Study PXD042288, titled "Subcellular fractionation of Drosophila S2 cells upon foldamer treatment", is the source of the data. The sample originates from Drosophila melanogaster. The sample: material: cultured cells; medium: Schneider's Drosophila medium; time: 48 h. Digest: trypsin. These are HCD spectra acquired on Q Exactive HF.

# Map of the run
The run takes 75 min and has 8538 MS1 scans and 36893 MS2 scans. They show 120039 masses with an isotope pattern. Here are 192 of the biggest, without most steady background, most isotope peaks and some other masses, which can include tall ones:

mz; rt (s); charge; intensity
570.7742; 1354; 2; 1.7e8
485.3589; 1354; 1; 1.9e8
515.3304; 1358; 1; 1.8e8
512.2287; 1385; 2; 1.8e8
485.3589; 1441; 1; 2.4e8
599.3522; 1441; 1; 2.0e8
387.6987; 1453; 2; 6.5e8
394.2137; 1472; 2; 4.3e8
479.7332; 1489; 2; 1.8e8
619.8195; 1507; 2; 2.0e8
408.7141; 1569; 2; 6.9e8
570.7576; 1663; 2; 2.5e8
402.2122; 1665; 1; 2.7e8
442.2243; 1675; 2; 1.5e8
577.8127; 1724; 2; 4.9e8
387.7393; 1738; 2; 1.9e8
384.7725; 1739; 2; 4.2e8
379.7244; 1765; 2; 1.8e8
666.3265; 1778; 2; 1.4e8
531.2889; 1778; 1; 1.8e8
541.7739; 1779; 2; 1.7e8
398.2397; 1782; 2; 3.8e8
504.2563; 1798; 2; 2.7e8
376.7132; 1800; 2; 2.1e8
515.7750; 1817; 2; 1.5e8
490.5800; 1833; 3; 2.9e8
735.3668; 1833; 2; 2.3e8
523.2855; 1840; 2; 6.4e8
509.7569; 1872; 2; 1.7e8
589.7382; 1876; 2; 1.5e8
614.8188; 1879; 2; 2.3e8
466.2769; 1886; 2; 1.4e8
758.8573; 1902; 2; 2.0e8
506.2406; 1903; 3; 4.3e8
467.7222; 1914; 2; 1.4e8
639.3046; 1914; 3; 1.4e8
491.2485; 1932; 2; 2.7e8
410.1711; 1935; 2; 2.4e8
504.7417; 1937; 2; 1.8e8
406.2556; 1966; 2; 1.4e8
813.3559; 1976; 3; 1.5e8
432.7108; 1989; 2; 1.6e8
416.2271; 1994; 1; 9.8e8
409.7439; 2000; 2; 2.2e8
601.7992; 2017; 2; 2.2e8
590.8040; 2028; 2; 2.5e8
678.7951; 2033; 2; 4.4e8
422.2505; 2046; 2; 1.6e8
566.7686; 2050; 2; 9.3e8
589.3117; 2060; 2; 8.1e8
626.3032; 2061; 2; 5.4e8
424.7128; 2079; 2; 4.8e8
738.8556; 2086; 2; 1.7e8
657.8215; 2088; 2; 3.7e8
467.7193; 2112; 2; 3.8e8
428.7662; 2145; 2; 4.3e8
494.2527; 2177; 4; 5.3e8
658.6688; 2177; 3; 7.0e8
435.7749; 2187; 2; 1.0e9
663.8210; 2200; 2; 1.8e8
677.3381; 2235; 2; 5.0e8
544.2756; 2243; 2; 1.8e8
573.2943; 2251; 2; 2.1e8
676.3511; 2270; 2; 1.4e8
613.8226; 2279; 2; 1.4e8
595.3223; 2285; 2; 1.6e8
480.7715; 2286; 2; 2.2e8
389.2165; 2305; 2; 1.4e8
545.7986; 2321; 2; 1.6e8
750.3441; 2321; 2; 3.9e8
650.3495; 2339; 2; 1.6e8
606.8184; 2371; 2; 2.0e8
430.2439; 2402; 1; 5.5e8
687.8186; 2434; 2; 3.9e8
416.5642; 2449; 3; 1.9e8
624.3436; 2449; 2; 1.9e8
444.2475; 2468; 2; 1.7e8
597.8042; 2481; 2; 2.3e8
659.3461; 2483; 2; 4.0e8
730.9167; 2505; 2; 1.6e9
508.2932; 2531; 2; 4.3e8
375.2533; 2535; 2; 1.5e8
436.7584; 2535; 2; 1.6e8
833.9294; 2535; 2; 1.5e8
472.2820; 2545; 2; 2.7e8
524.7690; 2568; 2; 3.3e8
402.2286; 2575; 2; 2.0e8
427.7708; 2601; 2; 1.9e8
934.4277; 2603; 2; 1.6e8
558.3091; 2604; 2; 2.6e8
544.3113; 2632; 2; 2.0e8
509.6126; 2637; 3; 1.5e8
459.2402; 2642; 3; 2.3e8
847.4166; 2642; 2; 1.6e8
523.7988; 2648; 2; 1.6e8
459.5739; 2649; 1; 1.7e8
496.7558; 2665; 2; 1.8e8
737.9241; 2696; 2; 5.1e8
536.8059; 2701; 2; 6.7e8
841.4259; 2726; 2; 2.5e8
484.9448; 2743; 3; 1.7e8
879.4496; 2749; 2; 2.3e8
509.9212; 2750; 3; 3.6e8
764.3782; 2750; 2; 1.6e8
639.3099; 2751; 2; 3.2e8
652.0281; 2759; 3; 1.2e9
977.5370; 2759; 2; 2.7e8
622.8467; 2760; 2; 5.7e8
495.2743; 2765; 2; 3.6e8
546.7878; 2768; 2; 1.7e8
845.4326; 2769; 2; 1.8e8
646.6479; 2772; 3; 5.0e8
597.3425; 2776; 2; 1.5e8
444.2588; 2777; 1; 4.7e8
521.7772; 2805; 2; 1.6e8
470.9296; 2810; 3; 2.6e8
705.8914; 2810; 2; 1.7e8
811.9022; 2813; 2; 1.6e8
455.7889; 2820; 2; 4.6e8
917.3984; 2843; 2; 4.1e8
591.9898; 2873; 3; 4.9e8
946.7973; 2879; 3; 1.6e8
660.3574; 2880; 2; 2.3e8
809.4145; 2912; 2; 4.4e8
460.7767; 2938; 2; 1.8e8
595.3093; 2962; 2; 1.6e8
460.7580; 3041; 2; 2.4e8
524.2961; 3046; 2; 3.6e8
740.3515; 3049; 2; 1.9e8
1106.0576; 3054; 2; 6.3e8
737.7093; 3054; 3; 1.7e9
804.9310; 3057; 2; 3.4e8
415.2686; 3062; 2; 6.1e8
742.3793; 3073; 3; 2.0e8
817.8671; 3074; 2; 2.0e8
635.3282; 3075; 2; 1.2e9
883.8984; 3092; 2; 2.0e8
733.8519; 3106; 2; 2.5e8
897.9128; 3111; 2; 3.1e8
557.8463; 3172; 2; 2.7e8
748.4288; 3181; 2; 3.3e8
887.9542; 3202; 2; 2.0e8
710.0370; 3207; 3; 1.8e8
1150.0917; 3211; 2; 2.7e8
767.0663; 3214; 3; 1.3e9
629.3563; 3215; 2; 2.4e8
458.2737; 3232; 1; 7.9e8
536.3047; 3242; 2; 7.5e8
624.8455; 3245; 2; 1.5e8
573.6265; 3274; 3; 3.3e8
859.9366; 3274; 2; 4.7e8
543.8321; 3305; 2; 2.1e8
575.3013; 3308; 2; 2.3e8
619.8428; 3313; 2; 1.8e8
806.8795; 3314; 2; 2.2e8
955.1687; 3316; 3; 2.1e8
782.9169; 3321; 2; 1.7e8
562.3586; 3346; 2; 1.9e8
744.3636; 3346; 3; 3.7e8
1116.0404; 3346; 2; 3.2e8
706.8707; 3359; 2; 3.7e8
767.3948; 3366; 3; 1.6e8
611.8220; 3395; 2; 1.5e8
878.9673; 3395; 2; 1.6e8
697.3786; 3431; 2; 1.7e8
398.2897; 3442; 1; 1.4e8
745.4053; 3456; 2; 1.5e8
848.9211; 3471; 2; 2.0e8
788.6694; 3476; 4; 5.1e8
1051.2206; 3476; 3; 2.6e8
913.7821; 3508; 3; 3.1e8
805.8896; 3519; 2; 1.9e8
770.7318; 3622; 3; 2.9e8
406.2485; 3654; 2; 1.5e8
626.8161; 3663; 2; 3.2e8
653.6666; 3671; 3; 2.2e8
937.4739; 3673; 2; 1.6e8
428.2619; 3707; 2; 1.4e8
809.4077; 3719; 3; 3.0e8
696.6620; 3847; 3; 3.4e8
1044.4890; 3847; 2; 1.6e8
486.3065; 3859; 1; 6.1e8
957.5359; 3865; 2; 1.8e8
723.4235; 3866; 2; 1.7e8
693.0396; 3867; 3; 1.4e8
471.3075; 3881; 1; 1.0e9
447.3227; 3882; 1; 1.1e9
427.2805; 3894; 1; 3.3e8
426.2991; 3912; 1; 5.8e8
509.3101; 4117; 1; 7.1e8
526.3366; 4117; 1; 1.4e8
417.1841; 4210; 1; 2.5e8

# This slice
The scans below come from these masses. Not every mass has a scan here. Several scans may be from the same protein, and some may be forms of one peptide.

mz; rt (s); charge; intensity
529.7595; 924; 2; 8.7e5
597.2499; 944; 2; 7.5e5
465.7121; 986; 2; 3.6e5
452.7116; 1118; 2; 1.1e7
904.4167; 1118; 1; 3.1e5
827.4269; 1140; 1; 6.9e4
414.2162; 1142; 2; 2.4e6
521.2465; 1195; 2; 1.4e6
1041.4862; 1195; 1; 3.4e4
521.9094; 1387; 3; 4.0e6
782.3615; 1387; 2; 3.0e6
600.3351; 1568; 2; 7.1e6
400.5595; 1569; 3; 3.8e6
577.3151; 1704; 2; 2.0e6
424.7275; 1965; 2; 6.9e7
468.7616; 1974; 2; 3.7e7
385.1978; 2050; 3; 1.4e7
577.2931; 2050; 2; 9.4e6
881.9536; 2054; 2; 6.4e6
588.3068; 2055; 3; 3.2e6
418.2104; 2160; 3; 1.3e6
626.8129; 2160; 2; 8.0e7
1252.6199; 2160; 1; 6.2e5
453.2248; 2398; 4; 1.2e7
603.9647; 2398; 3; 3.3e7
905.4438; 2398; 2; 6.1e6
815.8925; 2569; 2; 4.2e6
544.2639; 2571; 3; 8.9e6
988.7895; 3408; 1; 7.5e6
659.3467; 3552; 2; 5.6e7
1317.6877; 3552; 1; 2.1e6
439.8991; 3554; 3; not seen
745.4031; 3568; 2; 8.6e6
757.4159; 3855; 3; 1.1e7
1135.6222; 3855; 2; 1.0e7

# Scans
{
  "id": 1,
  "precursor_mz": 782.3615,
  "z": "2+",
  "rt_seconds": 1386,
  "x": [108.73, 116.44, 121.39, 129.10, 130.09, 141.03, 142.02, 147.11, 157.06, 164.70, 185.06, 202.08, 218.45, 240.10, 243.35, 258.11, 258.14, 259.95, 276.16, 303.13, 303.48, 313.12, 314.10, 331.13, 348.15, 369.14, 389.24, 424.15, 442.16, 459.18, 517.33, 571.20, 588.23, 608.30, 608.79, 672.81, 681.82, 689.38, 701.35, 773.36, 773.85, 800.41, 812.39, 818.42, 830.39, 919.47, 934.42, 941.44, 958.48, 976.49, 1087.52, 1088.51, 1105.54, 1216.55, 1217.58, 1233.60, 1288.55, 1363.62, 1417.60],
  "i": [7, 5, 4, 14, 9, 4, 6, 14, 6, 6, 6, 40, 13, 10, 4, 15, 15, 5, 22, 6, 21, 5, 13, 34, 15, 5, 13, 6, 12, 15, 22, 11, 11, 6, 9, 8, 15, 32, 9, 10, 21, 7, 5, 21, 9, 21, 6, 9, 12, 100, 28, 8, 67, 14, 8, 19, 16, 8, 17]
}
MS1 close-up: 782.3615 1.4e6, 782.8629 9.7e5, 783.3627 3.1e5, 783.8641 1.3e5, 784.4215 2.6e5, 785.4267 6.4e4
Ion assignments: y9 at 976.49 | y10 at 1105.54 | b2 at 202.08 | b3 at 331.13 | y6 at 689.38 | y10-H2O at 1087.52 | y2 at 276.16 | y4 at 517.33 | y8 at 919.47 | y7 at 818.42 | prec-NH3^2+ at 773.85 | y11 at 1233.60 | b13 at 1417.60 | b4 at 459.18 | EQ internal at 258.11 | y2-H2O at 258.14 | y12^2+ at 681.82 | y1-H2O at 129.10 | y1 at 147.11 | b3-NH3 at 314.10 | y3 at 389.24 | y9-H2O at 958.48 | b4-NH3 at 442.16 | b5-NH3 at 571.20 | b5 at 588.23 | EQ-H2O internal at 240.10 | prec-H2O^2+ at 773.36 | y11-NH3^2+ at 608.79 | y1-NH3 at 130.09 | y10-NH3 at 1088.51 | y12-H2O^2+ at 672.81 | y7-H2O at 800.41 | b2-NH3 at 185.06 | a3 at 303.13 | y11-H2O^2+ at 608.30 | b3-H2O at 313.12
Proposed peptides:
#1 SNEQEGTEGDKIEK (almost certain, 99%)
From: Failed axon connections (fax, Q95RI5)

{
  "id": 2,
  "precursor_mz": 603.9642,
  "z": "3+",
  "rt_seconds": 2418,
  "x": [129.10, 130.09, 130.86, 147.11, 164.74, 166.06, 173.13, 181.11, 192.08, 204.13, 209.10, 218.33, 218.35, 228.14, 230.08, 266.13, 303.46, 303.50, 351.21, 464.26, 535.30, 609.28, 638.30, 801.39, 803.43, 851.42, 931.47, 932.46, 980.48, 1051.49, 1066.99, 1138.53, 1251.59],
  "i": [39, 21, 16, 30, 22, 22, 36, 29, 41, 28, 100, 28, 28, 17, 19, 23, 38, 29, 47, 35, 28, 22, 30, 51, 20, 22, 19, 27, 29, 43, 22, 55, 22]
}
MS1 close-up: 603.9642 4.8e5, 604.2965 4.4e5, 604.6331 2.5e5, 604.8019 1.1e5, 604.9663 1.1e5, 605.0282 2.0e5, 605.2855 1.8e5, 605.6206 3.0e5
Ion assignments: b2 at 209.10 | y10 at 1138.53 | y15^2+ at 801.39 | y3 at 351.21 | y9 at 1051.49 | y1-H2O at 129.10 | y1 at 147.11 | y11^2+ at 638.30 | a2 at 181.11 | y2 at 204.13 | b6 at 535.30 | b3 at 266.13 | y7 at 851.42 | y5 at 609.28 | y1-NH3 at 130.09 | GIG internal at 228.14
Proposed peptides:
#1 AHGIGVHSAEEIEEFGK (almost certain, 99%)
From: Failed axon connections (fax, Q95RI5)

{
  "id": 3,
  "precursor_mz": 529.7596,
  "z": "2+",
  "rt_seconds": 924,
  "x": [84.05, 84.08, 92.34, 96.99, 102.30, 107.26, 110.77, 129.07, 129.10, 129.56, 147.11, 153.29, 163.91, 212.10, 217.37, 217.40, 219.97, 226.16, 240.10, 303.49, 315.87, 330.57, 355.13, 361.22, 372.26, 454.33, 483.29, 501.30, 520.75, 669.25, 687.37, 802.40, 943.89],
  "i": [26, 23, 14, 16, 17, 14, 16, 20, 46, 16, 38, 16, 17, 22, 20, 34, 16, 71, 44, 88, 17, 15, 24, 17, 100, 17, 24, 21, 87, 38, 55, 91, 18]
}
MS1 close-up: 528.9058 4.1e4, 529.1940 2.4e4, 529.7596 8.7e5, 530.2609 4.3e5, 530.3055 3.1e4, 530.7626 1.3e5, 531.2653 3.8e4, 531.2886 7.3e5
Ion assignments: y3 at 372.26 | y7 at 802.40 | prec-H2O^2+ at 520.75 | PK internal at 226.16 | y6 at 687.37 | y1-H2O at 129.10 | b2-NH3 at 240.10 | b6-H2O at 669.25 | y1 at 147.11 | imm(E-H2O) at 84.05 | y4-H2O at 483.29 | b3-NH3 at 355.13 | imm(K-NH3) at 84.08 | y4 at 501.30
Proposed peptides:
#1 QQDGEEPKK (almost certain, 99%)
From: Failed axon connections (fax, Q95RI5)

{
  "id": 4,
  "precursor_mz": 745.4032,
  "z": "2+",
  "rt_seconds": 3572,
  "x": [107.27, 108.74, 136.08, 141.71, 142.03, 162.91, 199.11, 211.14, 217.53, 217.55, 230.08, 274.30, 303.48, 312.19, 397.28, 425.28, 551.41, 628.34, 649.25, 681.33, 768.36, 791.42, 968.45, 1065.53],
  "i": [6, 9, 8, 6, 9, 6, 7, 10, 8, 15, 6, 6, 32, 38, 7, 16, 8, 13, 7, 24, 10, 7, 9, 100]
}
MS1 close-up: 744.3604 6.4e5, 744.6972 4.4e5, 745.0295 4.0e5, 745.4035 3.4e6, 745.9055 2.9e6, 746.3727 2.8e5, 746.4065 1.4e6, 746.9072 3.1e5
Ion assignments: y9 at 1065.53 | b3 at 312.19 | y5 at 681.33 | b4 at 425.28 | y6 at 768.36 | PL internal at 211.14 | imm(Y) at 136.08 | a4 at 397.28 | b2 at 199.11
Proposed peptides:
#1 TPLLPSLSPYC[+58.0055]LK (highly likely, 90%)
From: Failed axon connections (fax, Q95RI5)

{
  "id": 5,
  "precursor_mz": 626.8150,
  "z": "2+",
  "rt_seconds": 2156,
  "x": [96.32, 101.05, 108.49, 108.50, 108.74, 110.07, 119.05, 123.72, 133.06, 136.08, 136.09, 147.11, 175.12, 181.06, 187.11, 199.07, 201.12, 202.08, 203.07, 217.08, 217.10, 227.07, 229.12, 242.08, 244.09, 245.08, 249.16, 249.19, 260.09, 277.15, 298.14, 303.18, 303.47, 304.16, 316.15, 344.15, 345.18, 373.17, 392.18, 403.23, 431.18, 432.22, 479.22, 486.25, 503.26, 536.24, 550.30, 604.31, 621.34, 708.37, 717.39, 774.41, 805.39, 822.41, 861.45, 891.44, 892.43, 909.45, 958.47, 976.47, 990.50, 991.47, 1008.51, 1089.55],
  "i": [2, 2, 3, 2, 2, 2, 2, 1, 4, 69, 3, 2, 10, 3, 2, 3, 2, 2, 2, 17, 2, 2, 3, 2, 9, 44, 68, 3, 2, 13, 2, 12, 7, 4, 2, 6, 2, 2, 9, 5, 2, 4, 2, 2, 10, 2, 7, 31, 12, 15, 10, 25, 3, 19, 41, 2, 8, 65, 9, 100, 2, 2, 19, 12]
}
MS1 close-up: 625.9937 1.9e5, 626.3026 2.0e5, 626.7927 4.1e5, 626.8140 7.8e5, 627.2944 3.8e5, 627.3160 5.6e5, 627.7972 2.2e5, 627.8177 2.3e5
Ion assignments: y9 at 976.47 | imm(Y) at 136.08 | a2 at 249.16 | y8 at 861.45 | y5 at 604.31 | y7 at 774.41 | b2 at 277.15 | y2 at 303.18 | y10 at 1089.55 | y1 at 175.12 | y4 at 503.26 | y6 at 717.39 | b3 at 392.18 | y9-H2O at 958.47 | y3 at 432.22 | LD internal at 229.12 | LDSG internal at 373.17 | LDS-H2O internal at 298.14 | DSG-H2O internal at 242.08 | DS internal at 203.07 | LDS internal at 316.15 | b4 at 479.22 | DSG internal at 260.09 | LD-CO internal at 201.12
Proposed peptides:
#1 YLDSGLTAEQR (almost certain, 99%)
From: Failed axon connections (fax, Q95RI5)
Another precursor seems to contribute: DQVSNSAFVER (2+, m/z 626.31): b2 at 244.09 | y2 at 304.16 | y3 at 403.23 | y4 at 550.30 | y5 at 621.34 | y6 at 708.37 | y7 at 822.41 | y8 at 909.45 | y9 at 1008.51

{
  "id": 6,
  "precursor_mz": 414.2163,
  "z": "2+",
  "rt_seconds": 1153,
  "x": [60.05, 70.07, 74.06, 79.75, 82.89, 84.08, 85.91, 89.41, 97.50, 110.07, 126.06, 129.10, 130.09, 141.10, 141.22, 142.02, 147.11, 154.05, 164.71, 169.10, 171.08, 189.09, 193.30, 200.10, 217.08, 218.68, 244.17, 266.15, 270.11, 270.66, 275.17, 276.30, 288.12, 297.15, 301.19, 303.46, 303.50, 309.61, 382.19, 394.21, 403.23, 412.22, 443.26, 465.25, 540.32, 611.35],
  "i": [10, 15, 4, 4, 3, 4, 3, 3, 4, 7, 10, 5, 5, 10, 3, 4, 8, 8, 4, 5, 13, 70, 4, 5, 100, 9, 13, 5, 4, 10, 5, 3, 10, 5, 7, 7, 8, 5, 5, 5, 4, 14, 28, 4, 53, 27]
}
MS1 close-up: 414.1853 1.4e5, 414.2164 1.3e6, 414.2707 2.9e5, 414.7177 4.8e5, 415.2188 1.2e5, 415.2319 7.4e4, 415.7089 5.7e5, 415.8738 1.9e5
Ion assignments: b2 at 217.08 | a2 at 189.09 | y5 at 540.32 | y4 at 443.26 | y6 at 611.35 | imm(P) at 70.07 | AP-CO internal at 141.10 | a1 at 60.05 | b3 at 288.12 | y5^2+ at 270.66 | y1 at 147.11 | y1-H2O at 129.10 | PPAQ internal at 394.21 | AP internal at 169.10 | APP internal at 266.15 | AQ internal at 200.10 | PAQ internal at 297.15 | y1-NH3 at 130.09 | y2 at 275.17 | imm(K-NH3) at 84.08 | b3-H2O at 270.11
Proposed peptides:
#1 SEAPPAQK (almost certain, 99%)
From: Failed axon connections (fax, Q95RI5)

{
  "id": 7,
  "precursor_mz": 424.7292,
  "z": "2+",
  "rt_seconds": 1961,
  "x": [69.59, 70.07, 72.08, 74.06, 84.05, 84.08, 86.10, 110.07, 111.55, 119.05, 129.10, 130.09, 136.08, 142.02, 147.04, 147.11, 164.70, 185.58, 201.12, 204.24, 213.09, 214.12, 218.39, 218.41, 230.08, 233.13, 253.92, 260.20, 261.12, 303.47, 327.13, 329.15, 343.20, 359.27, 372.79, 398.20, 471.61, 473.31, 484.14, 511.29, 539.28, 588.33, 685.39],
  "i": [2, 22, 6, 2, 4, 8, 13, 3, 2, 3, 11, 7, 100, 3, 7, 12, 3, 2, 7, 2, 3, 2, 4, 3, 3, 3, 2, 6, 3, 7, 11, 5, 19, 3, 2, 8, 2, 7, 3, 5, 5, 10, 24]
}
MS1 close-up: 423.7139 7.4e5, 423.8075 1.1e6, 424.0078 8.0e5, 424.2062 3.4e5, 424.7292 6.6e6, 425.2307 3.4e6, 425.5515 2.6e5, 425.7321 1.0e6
Ion assignments: imm(Y) at 136.08 | y6 at 685.39 | imm(P) at 70.07 | y6^2+ at 343.20 | imm(L/I) at 86.10 | y1 at 147.11 | PDN internal at 327.13 | y1-H2O at 129.10 | y5 at 588.33 | imm(K-NH3) at 84.08 | y1-NH3 at 130.09 | y4 at 473.31 | y2 at 260.20 | imm(V) at 72.08 | PDNVL internal at 539.28 | DNV internal at 329.15 | a2 at 233.13 | PD internal at 213.09 | DN internal at 230.08 | y3 at 359.27 | b2 at 261.12 | NV internal at 214.12
Proposed peptides:
#1 YPDNVLK (almost certain, 99%)
From: Failed axon connections (fax, Q95RI5)

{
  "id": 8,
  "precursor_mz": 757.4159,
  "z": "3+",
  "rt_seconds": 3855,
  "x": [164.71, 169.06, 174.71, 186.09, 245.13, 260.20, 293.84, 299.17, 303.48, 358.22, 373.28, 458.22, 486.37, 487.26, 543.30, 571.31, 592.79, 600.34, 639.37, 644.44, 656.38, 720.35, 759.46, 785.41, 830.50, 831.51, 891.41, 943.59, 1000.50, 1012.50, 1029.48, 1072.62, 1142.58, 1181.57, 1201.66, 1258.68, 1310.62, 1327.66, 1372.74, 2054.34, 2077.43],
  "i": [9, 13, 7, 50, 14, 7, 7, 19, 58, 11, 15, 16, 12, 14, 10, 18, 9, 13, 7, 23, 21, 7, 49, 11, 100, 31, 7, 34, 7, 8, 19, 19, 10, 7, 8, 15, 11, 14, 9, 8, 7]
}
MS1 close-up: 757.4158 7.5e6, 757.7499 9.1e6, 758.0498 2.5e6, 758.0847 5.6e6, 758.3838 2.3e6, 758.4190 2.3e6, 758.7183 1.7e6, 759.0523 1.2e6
Ion assignments: y8 at 830.50 | b2 at 186.09 | y7 at 759.46 | y9 at 943.59 | y6 at 644.44 | b6 at 656.38 | y10 at 1072.62 | b3 at 299.17 | y3 at 373.28 | y12 at 1258.68 | b12 at 1327.66 | PFIE internal at 487.26 | PF internal at 245.13 | PFIEL internal at 600.34 | b2-NH3 at 169.06 | y4 at 486.37 | b12-NH3 at 1310.62 | b7 at 785.41 | LPF internal at 358.22 | b5 at 543.30 | y13 at 1372.74 | y11 at 1201.66 | y2 at 260.20 | b11-NH3 at 1181.57
Proposed peptides:
#1 GQLPFIELNGEEIADSAIIIK (almost certain, 99%)
From: Failed axon connections (fax, Q95RI5)

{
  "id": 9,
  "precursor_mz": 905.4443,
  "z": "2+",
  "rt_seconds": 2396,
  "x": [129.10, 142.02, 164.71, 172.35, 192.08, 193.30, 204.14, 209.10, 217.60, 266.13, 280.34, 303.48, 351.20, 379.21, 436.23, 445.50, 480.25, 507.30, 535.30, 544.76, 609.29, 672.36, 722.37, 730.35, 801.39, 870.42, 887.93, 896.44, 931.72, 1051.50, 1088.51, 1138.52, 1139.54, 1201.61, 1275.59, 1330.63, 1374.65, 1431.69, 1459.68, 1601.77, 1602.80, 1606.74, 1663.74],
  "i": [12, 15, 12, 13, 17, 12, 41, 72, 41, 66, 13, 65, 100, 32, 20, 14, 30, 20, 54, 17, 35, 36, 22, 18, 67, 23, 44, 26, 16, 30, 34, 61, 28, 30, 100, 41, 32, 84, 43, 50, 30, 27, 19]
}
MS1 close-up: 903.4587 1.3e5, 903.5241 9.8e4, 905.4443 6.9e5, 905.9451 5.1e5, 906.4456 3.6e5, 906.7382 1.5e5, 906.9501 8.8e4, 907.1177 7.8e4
Same neutral mass as scan 2, at another charge and at about the same time. Shared peaks include scan 2's b3, b6, y2, y3, y5, y9, y10 and y15^2+.
Ion assignments: y11 at 1275.59 | y3 at 351.20 | y13 at 1431.69 | b2 at 209.10 | y15^2+ at 801.39 | b3 at 266.13 | y10 at 1138.52 | b6 at 535.30 | y15 at 1601.77 | b14 at 1459.68 | b13 at 1330.63 | y2 at 204.14 | b7 at 672.36 | y5 at 609.29 | b11 at 1088.51 | b4 at 379.21 | y12 at 1374.65 | y4 at 480.25 | y9 at 1051.50 | b12 at 1201.61 | b15 at 1606.74 | prec-H2O^2+ at 896.44 | y6 at 722.37 | a6 at 507.30 | b5 at 436.23 | b16 at 1663.74 | b14^2+ at 730.35 | b11^2+ at 544.76 | y1-H2O at 129.10
Proposed peptides:
#1 AHGIGVHSAEEIEEFGK (almost certain, 99%)
From: Failed axon connections (fax, Q95RI5)

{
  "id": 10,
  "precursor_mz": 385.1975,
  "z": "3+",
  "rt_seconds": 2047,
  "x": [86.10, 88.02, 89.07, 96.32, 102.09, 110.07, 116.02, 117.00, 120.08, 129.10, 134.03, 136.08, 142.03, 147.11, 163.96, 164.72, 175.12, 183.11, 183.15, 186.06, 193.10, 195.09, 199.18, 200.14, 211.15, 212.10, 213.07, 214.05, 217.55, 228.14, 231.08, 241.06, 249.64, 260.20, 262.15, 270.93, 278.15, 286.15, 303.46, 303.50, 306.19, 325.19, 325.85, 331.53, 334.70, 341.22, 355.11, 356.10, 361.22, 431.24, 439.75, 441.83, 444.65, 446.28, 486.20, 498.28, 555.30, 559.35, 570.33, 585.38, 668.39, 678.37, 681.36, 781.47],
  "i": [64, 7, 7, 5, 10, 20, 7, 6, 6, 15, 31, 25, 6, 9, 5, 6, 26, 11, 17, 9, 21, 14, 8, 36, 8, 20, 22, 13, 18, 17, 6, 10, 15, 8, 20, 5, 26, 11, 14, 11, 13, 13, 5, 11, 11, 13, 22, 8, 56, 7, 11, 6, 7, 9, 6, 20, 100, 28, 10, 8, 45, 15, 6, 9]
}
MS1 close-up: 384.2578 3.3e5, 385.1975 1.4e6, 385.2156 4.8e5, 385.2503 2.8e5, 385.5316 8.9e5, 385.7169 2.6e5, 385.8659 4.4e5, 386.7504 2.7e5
Ion assignments: y5 at 555.30 | imm(L/I) at 86.10 | y3 at 361.22 | y6 at 668.39 | NL-CO internal at 200.14 | a1 at 134.03 | y1 at 175.12 | y5^2+ at 278.15 | b3-H2O at 355.11 | y2 at 262.15 | imm(H) at 110.07 | PN internal at 212.10 | y4 at 498.28 | NL internal at 228.14 | y4^2+ at 249.64 | GH internal at 195.09 | PNL internal at 325.19 | NLI internal at 341.22 | y8-NH3^2+ at 439.75 | y6^2+ at 334.70 | b2-H2O at 241.06 | y7 at 781.47 | b3-NH3 at 356.10 | a2 at 231.08 | b4 at 486.20
Proposed peptides:
#1 C[+58.0055]PNLIGHVSR (highly likely, 90%)
From: Failed axon connections (fax, Q95RI5)

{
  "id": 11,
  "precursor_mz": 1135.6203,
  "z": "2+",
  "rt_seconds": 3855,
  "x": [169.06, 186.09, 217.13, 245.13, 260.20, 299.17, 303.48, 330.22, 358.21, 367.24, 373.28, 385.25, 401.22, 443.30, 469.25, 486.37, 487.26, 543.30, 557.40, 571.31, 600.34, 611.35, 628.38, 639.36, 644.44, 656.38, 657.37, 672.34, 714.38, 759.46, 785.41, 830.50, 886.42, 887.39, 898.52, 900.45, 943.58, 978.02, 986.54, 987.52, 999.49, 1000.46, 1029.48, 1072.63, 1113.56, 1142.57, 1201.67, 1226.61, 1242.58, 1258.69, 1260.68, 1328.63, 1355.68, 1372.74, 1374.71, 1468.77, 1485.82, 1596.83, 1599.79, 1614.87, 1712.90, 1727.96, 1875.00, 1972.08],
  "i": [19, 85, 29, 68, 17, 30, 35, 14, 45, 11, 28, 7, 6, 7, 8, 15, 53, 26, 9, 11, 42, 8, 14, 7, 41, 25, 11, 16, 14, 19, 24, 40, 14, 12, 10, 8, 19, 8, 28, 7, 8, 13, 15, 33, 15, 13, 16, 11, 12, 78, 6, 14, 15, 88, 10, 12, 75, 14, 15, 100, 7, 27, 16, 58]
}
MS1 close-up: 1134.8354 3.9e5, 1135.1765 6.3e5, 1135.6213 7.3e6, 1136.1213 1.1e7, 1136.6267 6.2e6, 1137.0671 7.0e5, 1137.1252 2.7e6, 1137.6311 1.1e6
The same neutral mass as scan 8, in a different charge state and at about the same time. The peaks in common include that scan's y6, y7, y8, y9, y10, y11, y12 and y13.
Ion assignments: y15 at 1614.87 | y13 at 1372.74 | b2 at 186.09 | y12 at 1258.69 | y14 at 1485.82 | PF internal at 245.13 | y18 at 1972.08 | PFIE internal at 487.26 | LPF internal at 358.21 | PFIEL internal at 600.34 | y6 at 644.44 | y8 at 830.50 | y10 at 1072.63 | b3 at 299.17 | PF-CO internal at 217.13 | y18^2+ at 986.54 | y3 at 373.28 | y16 at 1727.96 | b5 at 543.30 | b6 at 656.38 | b7 at 785.41 | y9 at 943.58 | y7 at 759.46 | b2-NH3 at 169.06 | y2 at 260.20 | y11 at 1201.67 | y17 at 1875.00 | y13-NH3 at 1355.68 | y4 at 486.37 | y15-H2O at 1596.83 | a6 at 628.38 | y14-NH3 at 1468.77 | b8 at 898.52 | y5 at 557.40 | y18-NH3^2+ at 978.02 | b6-NH3 at 639.36 | SAII internal at 385.25
Proposed peptides:
#1 GQLPFIELNGEEIADSAIIIK (almost certain, 99%)
From: Failed axon connections (fax, Q95RI5)

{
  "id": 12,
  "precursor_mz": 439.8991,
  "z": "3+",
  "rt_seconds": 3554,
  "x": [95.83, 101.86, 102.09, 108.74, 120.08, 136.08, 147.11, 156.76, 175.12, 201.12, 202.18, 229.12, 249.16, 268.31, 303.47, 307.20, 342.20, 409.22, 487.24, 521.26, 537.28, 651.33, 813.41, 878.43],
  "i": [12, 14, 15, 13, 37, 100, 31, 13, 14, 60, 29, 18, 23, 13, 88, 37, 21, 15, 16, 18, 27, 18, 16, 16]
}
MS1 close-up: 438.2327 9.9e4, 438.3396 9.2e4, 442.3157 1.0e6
Ion assignments: imm(Y) at 136.08 | a2 at 201.12 | imm(F) at 120.08 | y4 at 537.28 | b3 at 342.20 | b2 at 229.12 | y6 at 813.41 | y3 at 409.22 | y1 at 175.12
Proposed peptides:
#1 DIIYLYQFSR (almost certain, 99%)
From: Failed axon connections (fax, Q95RI5)

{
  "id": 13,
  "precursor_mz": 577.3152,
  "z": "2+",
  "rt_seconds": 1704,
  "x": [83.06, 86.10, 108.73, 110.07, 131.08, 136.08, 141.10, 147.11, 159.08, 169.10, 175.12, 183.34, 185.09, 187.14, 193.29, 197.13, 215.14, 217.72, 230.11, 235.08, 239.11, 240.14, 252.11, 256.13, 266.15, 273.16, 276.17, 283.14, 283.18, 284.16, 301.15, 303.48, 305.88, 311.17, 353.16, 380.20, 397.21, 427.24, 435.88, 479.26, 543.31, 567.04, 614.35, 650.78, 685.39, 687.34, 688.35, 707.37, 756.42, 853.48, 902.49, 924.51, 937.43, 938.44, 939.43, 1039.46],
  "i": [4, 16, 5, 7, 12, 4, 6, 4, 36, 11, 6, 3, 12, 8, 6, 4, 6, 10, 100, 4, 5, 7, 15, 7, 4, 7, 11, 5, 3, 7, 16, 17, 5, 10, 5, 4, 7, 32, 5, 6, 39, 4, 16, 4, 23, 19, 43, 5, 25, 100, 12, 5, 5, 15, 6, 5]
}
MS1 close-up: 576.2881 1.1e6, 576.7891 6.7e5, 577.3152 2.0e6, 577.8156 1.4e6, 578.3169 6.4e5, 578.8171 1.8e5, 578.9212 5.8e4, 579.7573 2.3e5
Ion assignments: b3 at 230.11 | y9 at 853.48 | y5 at 543.31 | b2 at 159.08 | y9^2+ at 427.24 | y8 at 756.42 | y7 at 685.39 | b4 at 301.15 | y6 at 614.35 | a2 at 131.08 | AP internal at 169.10 | AAAP internal at 311.17 | AAP internal at 240.14 | a4 at 273.16 | PAVE internal at 397.21 | AP-CO internal at 141.10 | PAAAPA internal at 479.26 | y10 at 924.51 | b4-H2O at 283.14 | y1 at 147.11 | b5-H2O at 380.20
Proposed peptides:
#1 SAAAPAAAPAVEK (almost certain, 99%)
From: Failed axon connections (fax, Q95RI5)

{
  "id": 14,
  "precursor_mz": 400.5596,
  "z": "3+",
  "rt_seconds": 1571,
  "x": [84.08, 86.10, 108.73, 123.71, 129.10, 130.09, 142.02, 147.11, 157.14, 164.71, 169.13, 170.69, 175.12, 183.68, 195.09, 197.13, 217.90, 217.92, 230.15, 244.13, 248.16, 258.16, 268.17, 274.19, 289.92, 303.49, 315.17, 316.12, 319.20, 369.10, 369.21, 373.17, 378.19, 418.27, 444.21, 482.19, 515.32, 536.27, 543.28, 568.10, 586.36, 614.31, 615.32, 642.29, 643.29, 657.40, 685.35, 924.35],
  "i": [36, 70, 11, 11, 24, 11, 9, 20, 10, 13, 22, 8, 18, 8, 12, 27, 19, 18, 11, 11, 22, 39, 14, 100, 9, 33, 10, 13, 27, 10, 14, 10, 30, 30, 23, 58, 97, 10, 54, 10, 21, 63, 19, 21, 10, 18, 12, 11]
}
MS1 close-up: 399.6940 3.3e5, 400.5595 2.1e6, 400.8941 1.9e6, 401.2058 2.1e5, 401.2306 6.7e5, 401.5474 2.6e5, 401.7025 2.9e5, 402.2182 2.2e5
Ion assignments: y5 at 515.32 | b6 at 614.31 | b5 at 543.28 | y5^2+ at 258.16 | imm(K-NH3) at 84.08 | y4 at 418.27 | PV internal at 197.13 | y3 at 319.20 | y1-H2O at 129.10 | b4 at 444.21 | PV-CO internal at 169.13 | y2 at 248.16 | y6 at 586.36 | y1 at 147.11 | y7 at 657.40 | PVAT internal at 369.21 | APV internal at 268.17 | DEA internal at 316.12 | b7 at 685.35 | y1-NH3 at 130.09 | y2-H2O at 230.15 | b2 at 244.13 | b3 at 373.17
Proposed peptides:
#1 KDEAVAAPVATK (almost certain, 99%)
From: Failed axon connections (fax, Q95RI5)

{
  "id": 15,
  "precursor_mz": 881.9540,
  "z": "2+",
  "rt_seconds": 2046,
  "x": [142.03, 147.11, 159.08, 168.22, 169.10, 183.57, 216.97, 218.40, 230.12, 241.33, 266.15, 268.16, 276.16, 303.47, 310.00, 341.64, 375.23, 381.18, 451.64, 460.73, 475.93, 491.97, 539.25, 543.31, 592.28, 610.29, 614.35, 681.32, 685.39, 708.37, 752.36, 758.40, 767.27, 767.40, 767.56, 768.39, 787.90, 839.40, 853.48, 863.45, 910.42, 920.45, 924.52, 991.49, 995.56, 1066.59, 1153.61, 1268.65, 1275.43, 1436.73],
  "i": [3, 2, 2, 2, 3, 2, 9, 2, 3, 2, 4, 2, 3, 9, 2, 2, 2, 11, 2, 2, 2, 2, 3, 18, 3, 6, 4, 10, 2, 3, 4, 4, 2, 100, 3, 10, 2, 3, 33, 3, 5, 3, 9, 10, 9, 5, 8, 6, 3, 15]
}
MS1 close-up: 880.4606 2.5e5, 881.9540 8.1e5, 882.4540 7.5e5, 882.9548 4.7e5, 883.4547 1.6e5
Relative to scan 13, this peptide measures about 609.28 Da heavier. The peaks in common include that scan's b2, b3, y1, y5, y6, y7, y9 and y10. Shifted by that mass: scan 13's b4 to 910.42 (b11 here).
Ion assignments: y17^2+ at 767.40 | y9 at 853.48 | y5 at 543.31 | y16 at 1436.73 | PPAD internal at 381.18 | y10 at 924.52 | y11 at 995.56 | y13 at 1153.61 | b7 at 610.29 | y14 at 1268.65 | b11 at 910.42 | y12 at 1066.59 | y6 at 614.35 | APP internal at 266.15 | y17-H2O^2+ at 758.40 | y2 at 276.16 | b3 at 230.12 | b10 at 839.40 | b7-H2O at 592.28 | AP internal at 169.10 | y7 at 685.39 | y3 at 375.23 | b2 at 159.08 | PAV internal at 268.16 | y1 at 147.11
Proposed peptides:
#1 SAAPPADSAAAPAAAPAVEK (almost certain, 99%)
From: Failed axon connections (fax, Q95RI5)

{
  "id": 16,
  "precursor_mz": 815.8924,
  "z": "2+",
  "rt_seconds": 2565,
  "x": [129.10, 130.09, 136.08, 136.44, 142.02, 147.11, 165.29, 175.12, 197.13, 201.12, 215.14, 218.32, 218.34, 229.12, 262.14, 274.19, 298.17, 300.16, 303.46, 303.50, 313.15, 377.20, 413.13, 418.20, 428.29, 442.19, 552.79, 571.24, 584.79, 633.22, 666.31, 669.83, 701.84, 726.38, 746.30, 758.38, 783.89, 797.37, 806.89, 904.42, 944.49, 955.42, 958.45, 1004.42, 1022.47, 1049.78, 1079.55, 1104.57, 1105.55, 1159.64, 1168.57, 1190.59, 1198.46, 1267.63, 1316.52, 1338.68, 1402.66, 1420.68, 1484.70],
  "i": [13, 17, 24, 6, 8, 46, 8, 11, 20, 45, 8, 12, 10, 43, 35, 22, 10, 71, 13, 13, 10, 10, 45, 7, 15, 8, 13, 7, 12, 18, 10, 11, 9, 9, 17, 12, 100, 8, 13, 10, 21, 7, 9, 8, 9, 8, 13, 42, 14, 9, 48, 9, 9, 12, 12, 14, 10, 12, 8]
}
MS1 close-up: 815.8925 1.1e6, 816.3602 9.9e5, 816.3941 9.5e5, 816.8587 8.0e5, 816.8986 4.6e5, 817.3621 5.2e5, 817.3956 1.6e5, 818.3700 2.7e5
Ion assignments: prec-CH4SO^2+ at 783.89 | b3 at 300.16 | y9 at 1168.57 | y1 at 147.11 | a2 at 201.12 | b2 at 229.12 | y9-CH4SO at 1104.57 | imm(Y) at 136.08 | b8 at 944.49 | y1-NH3 at 130.09 | y11-CH4SO at 1338.68 | y9-CH4SO^2+ at 552.79 | prec-H2O^2+ at 806.89 | y1-H2O at 129.10 | y9^2+ at 584.79 | b12-CH4SO at 1420.68 | y12^2+ at 758.38 | y3 at 377.20 | y11 at 1402.66 | y12-CH4SO^2+ at 726.38 | b10-CH4SO at 1190.59 | y11^2+ at 701.84
Proposed peptides:
#1 DIAYPLRDYM[Oxidation]TEK (almost certain, 99%)
From: Failed axon connections (fax, Q95RI5)

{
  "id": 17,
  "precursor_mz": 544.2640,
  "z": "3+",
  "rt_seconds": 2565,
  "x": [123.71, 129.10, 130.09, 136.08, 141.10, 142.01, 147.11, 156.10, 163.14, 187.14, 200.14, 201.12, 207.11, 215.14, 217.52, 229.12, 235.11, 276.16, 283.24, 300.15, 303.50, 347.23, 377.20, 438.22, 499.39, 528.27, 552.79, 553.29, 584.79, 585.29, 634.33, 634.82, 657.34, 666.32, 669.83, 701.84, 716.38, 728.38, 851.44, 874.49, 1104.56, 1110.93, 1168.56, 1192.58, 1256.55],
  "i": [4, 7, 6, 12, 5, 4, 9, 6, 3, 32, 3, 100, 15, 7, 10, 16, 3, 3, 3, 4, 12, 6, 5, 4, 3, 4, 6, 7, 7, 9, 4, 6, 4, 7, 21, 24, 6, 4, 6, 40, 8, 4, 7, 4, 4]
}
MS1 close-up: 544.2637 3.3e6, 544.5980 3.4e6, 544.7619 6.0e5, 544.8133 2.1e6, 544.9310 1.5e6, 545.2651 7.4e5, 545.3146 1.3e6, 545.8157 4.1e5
The same neutral mass as scan 16, at another charge and at about the same time. Shared peaks include that scan's b2, b3, y1, y3, y9, y9^2+ and y11^2+.
Ion assignments: a2 at 201.12 | y11^2+ at 701.84 | y11-CH4SO^2+ at 669.83 | b2 at 229.12 | AY-CO internal at 207.11 | imm(Y) at 136.08 | y1 at 147.11 | y9^2+ iso1 at 585.29 | y9^2+ at 584.79 | y1-H2O at 129.10 | y10^2+ at 666.32 | y9 at 1168.56 | y1-NH3 at 130.09 | y3 at 377.20 | b3 at 300.15 | AY internal at 235.11 | y2 at 276.16
Proposed peptides:
#1 DIAYPLRDYM[Oxidation]TEK (almost certain, 99%)
From: Failed axon connections (fax, Q95RI5)

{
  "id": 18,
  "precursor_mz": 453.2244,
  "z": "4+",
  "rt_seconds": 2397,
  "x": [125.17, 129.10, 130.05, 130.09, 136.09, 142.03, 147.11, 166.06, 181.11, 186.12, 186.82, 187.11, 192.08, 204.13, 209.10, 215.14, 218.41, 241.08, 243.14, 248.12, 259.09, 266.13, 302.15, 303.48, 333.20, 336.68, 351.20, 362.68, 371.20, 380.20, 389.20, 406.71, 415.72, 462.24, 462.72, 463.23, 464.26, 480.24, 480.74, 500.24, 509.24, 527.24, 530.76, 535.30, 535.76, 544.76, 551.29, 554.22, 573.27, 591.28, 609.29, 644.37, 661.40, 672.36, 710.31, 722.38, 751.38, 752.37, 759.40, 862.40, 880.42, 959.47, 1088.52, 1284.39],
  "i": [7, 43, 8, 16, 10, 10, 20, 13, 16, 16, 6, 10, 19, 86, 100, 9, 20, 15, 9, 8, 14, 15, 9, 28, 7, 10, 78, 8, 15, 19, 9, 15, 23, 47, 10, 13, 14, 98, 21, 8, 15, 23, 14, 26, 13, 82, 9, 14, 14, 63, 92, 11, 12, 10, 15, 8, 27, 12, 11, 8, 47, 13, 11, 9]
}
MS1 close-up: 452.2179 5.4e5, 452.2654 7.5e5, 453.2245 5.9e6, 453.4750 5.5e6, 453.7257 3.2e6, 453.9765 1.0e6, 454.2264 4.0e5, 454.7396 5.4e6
Same neutral mass as scan 2, at another charge and at about the same time. Shared peaks include that scan's b2, b3, b6, y1, y2, y3 and y5.
Ion assignments: b2 at 209.10 | y4 at 480.24 | y5 at 609.29 | y2 at 204.13 | b11^2+ at 544.76 | y3 at 351.20 | y5-H2O at 591.28 | y4-H2O at 462.24 | y1-H2O at 129.10 | b6 at 535.30 | b9^2+ at 415.72 | y1 at 147.11 | b8^2+ at 380.20 | y1-NH3 at 130.09 | y2-H2O at 186.12 | a2 at 181.11 | b9-H2O^2+ at 406.71 | b8-H2O^2+ at 371.20 | b3 at 266.13 | EE-H2O internal at 241.08 | EE internal at 259.09 | b11-H2O^2+ at 535.76 | b10 at 959.47 | b11 at 1088.52 | b8 at 759.40 | a7 at 644.37 | b7 at 672.36 | b7^2+ at 336.68 | y2-NH3 at 187.11 | EI-CO internal at 215.14 | EI internal at 243.14 | y6 at 722.38 | b3-H2O at 248.12 | y3-H2O at 333.20
Proposed peptides:
#1 AHGIGVHSAEEIEEFGK (almost certain, 99%)
From: Failed axon connections (fax, Q95RI5)

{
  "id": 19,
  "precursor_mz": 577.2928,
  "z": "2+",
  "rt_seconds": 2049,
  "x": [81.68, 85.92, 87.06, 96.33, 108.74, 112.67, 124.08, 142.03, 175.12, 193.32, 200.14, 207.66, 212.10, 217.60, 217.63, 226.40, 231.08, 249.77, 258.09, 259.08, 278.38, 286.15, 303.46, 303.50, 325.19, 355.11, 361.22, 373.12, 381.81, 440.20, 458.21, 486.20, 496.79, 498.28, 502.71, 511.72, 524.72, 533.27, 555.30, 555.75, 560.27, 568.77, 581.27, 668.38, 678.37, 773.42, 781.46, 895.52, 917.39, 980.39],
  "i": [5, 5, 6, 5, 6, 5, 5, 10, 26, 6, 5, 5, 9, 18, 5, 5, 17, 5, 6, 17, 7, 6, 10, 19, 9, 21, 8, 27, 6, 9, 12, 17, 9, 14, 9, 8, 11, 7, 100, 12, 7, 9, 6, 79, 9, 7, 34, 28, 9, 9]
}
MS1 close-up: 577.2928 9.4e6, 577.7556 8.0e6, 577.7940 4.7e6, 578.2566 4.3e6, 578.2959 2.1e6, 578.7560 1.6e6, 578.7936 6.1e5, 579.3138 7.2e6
The same neutral mass as scan 10, in a different charge state and at about the same time. The peaks in common include that scan's b4, y1, y3, y4, y5, y6 and y7.
Ion assignments: y5 at 555.30 | y6 at 668.38 | y7 at 781.46 | y8 at 895.52 | b3 at 373.12 | y1 at 175.12 | b3-H2O at 355.11 | b4 at 486.20 | a2 at 231.08 | b2 at 259.08 | y4 at 498.28 | a4 at 458.21 | prec-NH3^2+ at 568.77 | y9^2+ at 496.79 | PNL internal at 325.19 | PN internal at 212.10 | y3 at 361.22 | b5-H2O at 581.27 | imm(N) at 87.06
Proposed peptides:
#1 C[+58.0055]PNLIGHVSR (highly likely, 90%)
From: Failed axon connections (fax, Q95RI5)

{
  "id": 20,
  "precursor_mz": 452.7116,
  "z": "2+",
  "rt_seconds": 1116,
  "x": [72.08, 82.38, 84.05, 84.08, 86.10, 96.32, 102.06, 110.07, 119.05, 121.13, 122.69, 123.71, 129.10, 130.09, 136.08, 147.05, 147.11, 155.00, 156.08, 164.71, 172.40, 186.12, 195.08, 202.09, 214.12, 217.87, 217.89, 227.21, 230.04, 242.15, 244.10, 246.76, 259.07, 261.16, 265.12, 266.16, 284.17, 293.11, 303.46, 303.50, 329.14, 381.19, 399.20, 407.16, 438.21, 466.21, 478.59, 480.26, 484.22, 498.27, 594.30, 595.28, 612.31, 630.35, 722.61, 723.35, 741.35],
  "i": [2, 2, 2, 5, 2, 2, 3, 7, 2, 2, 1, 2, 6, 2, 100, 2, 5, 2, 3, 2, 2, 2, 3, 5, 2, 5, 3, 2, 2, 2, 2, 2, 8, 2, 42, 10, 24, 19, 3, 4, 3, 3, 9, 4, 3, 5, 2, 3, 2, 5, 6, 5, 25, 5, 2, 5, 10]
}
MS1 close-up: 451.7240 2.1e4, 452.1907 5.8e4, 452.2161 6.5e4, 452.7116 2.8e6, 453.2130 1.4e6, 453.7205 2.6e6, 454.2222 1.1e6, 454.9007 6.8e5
Ion assignments: imm(Y) at 136.08 | a2 at 265.12 | y5 at 612.31 | y2 at 284.17 | b2 at 293.11 | y2-H2O at 266.16 | y6 at 741.35 | y3 at 399.20 | imm(H) at 110.07 | y1-H2O at 129.10 | y5-H2O at 594.30 | imm(K-NH3) at 84.08 | y1 at 147.11 | NVDH internal at 466.21 | y4 at 498.27 | y6-H2O at 723.35 | b3 at 407.16 | imm(E) at 102.06 | y4-H2O at 480.26 | NVD internal at 329.14 | y3-H2O at 381.19 | NV-CO internal at 186.12 | y1-NH3 at 130.09 | imm(E-H2O) at 84.05 | imm(V) at 72.08 | NV internal at 214.12
Proposed peptides:
#1 YENVDHK (almost certain, 99%)
From: Failed axon connections (fax, Q95RI5)

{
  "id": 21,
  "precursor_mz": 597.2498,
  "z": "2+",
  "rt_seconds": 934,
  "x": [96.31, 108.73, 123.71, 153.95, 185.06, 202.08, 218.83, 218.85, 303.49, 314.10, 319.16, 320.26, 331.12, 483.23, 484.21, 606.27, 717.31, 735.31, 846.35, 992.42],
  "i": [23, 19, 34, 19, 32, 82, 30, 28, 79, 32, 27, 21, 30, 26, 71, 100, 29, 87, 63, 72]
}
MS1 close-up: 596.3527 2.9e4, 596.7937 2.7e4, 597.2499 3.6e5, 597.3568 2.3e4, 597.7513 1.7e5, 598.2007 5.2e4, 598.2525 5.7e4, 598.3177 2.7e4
Against scan 1, this peptide measures about 370.22 Da lighter. The peaks in common include scan 1's b2 and b3. Shifted by that mass: that scan's y6 to 319.16 (y3 here), y9 to 606.27 (y6 here), y10 to 735.31 (y7 here).
Ion assignments: y6 at 606.27 | y7 at 735.31 | b2 at 202.08 | y9 at 992.42 | y8-NH3 at 846.35 | b2-NH3 at 185.06 | b3-NH3 at 314.10 | b3 at 331.12 | y7-H2O at 717.31 | y3 at 319.16
Proposed peptides:
#1 SNEQEGTEGDK (almost certain, 99%)
From: Failed axon connections (fax, Q95RI5)

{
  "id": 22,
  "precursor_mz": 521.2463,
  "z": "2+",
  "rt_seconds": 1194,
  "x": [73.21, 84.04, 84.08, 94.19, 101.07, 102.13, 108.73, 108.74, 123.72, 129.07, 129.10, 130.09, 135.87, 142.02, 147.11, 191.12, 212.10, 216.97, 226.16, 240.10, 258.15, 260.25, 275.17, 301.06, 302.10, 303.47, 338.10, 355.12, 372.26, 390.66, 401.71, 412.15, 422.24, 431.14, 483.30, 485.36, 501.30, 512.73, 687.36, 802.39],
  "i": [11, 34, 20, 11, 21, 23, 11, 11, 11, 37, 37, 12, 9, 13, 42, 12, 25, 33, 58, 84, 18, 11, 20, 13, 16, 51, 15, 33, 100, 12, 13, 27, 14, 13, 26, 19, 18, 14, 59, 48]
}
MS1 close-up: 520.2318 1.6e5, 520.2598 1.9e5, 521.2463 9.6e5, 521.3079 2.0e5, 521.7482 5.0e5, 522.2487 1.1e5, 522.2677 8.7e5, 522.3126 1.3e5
Relative to scan 3, the neutral mass is about 17.03 Da lighter. The peaks in common include scan 3's y1, y3, y4, y6 and y7.
Ion assignments: y3 at 372.26 | b2 at 240.10 | y6 at 687.36 | PK internal at 226.16 | y7 at 802.39 | y1 at 147.11 | y1-H2O at 129.10 | a1 at 84.04 | b3 at 355.12 | b4 at 412.15 | y4-H2O at 483.30 | a2 at 212.10 | imm(Q) at 101.07 | imm(K-NH3) at 84.08 | y4 at 501.30 | DGE internal at 302.10 | b3-NH3 at 338.10 | prec-NH3^2+ at 512.73 | DGEE internal at 431.14 | y1-NH3 at 130.09
Proposed peptides:
#1 [Gln->pyro-Glu]-QQDGEEPKK (almost certain, 99%)
From: Failed axon connections (fax, Q95RI5)

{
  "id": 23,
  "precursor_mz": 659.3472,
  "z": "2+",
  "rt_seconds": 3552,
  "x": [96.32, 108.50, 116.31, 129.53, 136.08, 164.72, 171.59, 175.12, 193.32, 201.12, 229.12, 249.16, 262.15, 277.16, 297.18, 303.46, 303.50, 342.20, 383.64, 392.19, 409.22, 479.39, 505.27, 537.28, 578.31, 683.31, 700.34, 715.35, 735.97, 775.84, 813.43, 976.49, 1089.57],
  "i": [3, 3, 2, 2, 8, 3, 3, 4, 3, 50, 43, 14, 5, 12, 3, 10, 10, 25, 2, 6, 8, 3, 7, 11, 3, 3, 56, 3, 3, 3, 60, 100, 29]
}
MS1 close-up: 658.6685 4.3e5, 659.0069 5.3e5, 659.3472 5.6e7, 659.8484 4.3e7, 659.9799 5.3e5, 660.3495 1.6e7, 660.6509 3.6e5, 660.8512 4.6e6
Same neutral mass as scan 12, in a different charge state and at about the same time. Shared peaks include that scan's b2, b3, y1, y3, y4 and y6.
Ion assignments: y7 at 976.49 | y6 at 813.43 | y5 at 700.34 | a2 at 201.12 | b2 at 229.12 | y8 at 1089.57 | b3 at 342.20 | IY-CO internal at 249.16 | IY internal at 277.16 | y4 at 537.28 | imm(Y) at 136.08 | y3 at 409.22 | b4 at 505.27 | y2 at 262.15 | y1 at 175.12 | y5-NH3 at 683.31
Proposed peptides:
#1 DIIYLYQFSR (almost certain, 99%)
From: Failed axon connections (fax, Q95RI5)

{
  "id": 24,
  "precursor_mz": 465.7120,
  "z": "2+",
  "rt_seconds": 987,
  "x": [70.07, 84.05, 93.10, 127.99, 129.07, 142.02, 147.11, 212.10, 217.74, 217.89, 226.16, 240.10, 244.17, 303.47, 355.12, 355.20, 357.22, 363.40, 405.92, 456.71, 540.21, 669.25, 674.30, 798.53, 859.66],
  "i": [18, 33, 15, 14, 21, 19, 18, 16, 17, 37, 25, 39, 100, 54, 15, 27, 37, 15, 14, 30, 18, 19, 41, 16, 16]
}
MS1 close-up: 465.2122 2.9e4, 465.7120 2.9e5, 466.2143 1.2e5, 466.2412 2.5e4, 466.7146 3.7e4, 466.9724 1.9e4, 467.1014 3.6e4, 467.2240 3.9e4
Relative to scan 3, this peptide measures about 128.10 Da lighter. The peaks in common include that scan's y1. Moved by the same mass: that scan's y3 to 244.17 (y2 here), y7 to 674.30 (y6 here).
Ion assignments: y2 at 244.17 | y6 at 674.30 | b2-NH3 at 240.10 | imm(E-H2O) at 84.05 | prec-H2O^2+ at 456.71 | y3-H2O at 355.20 | y2-H2O at 226.16 | b6-H2O at 669.25 | b5-H2O at 540.21 | y1 at 147.11 | imm(P) at 70.07 | b3-NH3 at 355.12
Proposed peptides:
#1 QQDGEEPK (highly likely, 90%)
From: Failed axon connections (fax, Q95RI5)

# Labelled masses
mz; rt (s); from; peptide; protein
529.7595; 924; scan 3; QQDGEEPKK; fax
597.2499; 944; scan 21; SNEQEGTEGDK; fax
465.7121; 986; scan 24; QQDGEEPK; fax
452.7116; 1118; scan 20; YENVDHK; fax
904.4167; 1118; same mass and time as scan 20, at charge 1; YENVDHK; fax
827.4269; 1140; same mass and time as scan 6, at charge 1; SEAPPAQK; fax
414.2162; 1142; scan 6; SEAPPAQK; fax
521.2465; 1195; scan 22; [Gln->pyro-Glu]-QQDGEEPKK; fax
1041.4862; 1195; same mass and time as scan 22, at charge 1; [Gln->pyro-Glu]-QQDGEEPKK; fax
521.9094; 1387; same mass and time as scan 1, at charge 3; SNEQEGTEGDKIEK; fax
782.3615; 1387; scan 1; SNEQEGTEGDKIEK; fax
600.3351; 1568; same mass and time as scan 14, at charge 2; KDEAVAAPVATK; fax
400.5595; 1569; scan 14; KDEAVAAPVATK; fax
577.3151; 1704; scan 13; SAAAPAAAPAVEK; fax
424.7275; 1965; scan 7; YPDNVLK; fax
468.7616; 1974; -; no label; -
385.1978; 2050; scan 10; C[+58.0055]PNLIGHVSR; fax
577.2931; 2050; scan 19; C[+58.0055]PNLIGHVSR; fax
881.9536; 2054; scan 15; SAAPPADSAAAPAAAPAVEK; fax
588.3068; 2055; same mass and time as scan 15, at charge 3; SAAPPADSAAAPAAAPAVEK; fax
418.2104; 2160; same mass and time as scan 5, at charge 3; YLDSGLTAEQR; fax
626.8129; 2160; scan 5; YLDSGLTAEQR; fax
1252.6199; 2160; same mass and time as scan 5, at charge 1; YLDSGLTAEQR; fax
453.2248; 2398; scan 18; AHGIGVHSAEEIEEFGK; fax
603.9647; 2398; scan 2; AHGIGVHSAEEIEEFGK; fax
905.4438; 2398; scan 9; AHGIGVHSAEEIEEFGK; fax
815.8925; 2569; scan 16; DIAYPLRDYM[Oxidation]TEK; fax
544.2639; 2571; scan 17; DIAYPLRDYM[Oxidation]TEK; fax
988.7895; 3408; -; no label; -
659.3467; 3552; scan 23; DIIYLYQFSR; fax
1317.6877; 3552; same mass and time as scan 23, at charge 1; DIIYLYQFSR; fax
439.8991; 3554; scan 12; DIIYLYQFSR; fax
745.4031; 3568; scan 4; TPLLPSLSPYC[+58.0055]LK; fax
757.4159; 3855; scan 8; GQLPFIELNGEEIADSAIIIK; fax
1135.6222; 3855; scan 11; GQLPFIELNGEEIADSAIIIK; fax

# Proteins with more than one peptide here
- Scans 1, 2, 3, 4, 5, 6, 7, 8, 9, 10, 11, 12, 13, 14, 15, 16, 17, 18, 19, 20, 21, 22, 23 and 24: 17 peptides of Failed axon connections (fax, Q95RI5). These scans cover residues 28-47, 66-93, 104-126, 138-144, 152-172, 181-191, 216-222, 262-278, 319-341 and 382-395 of its 418 residues.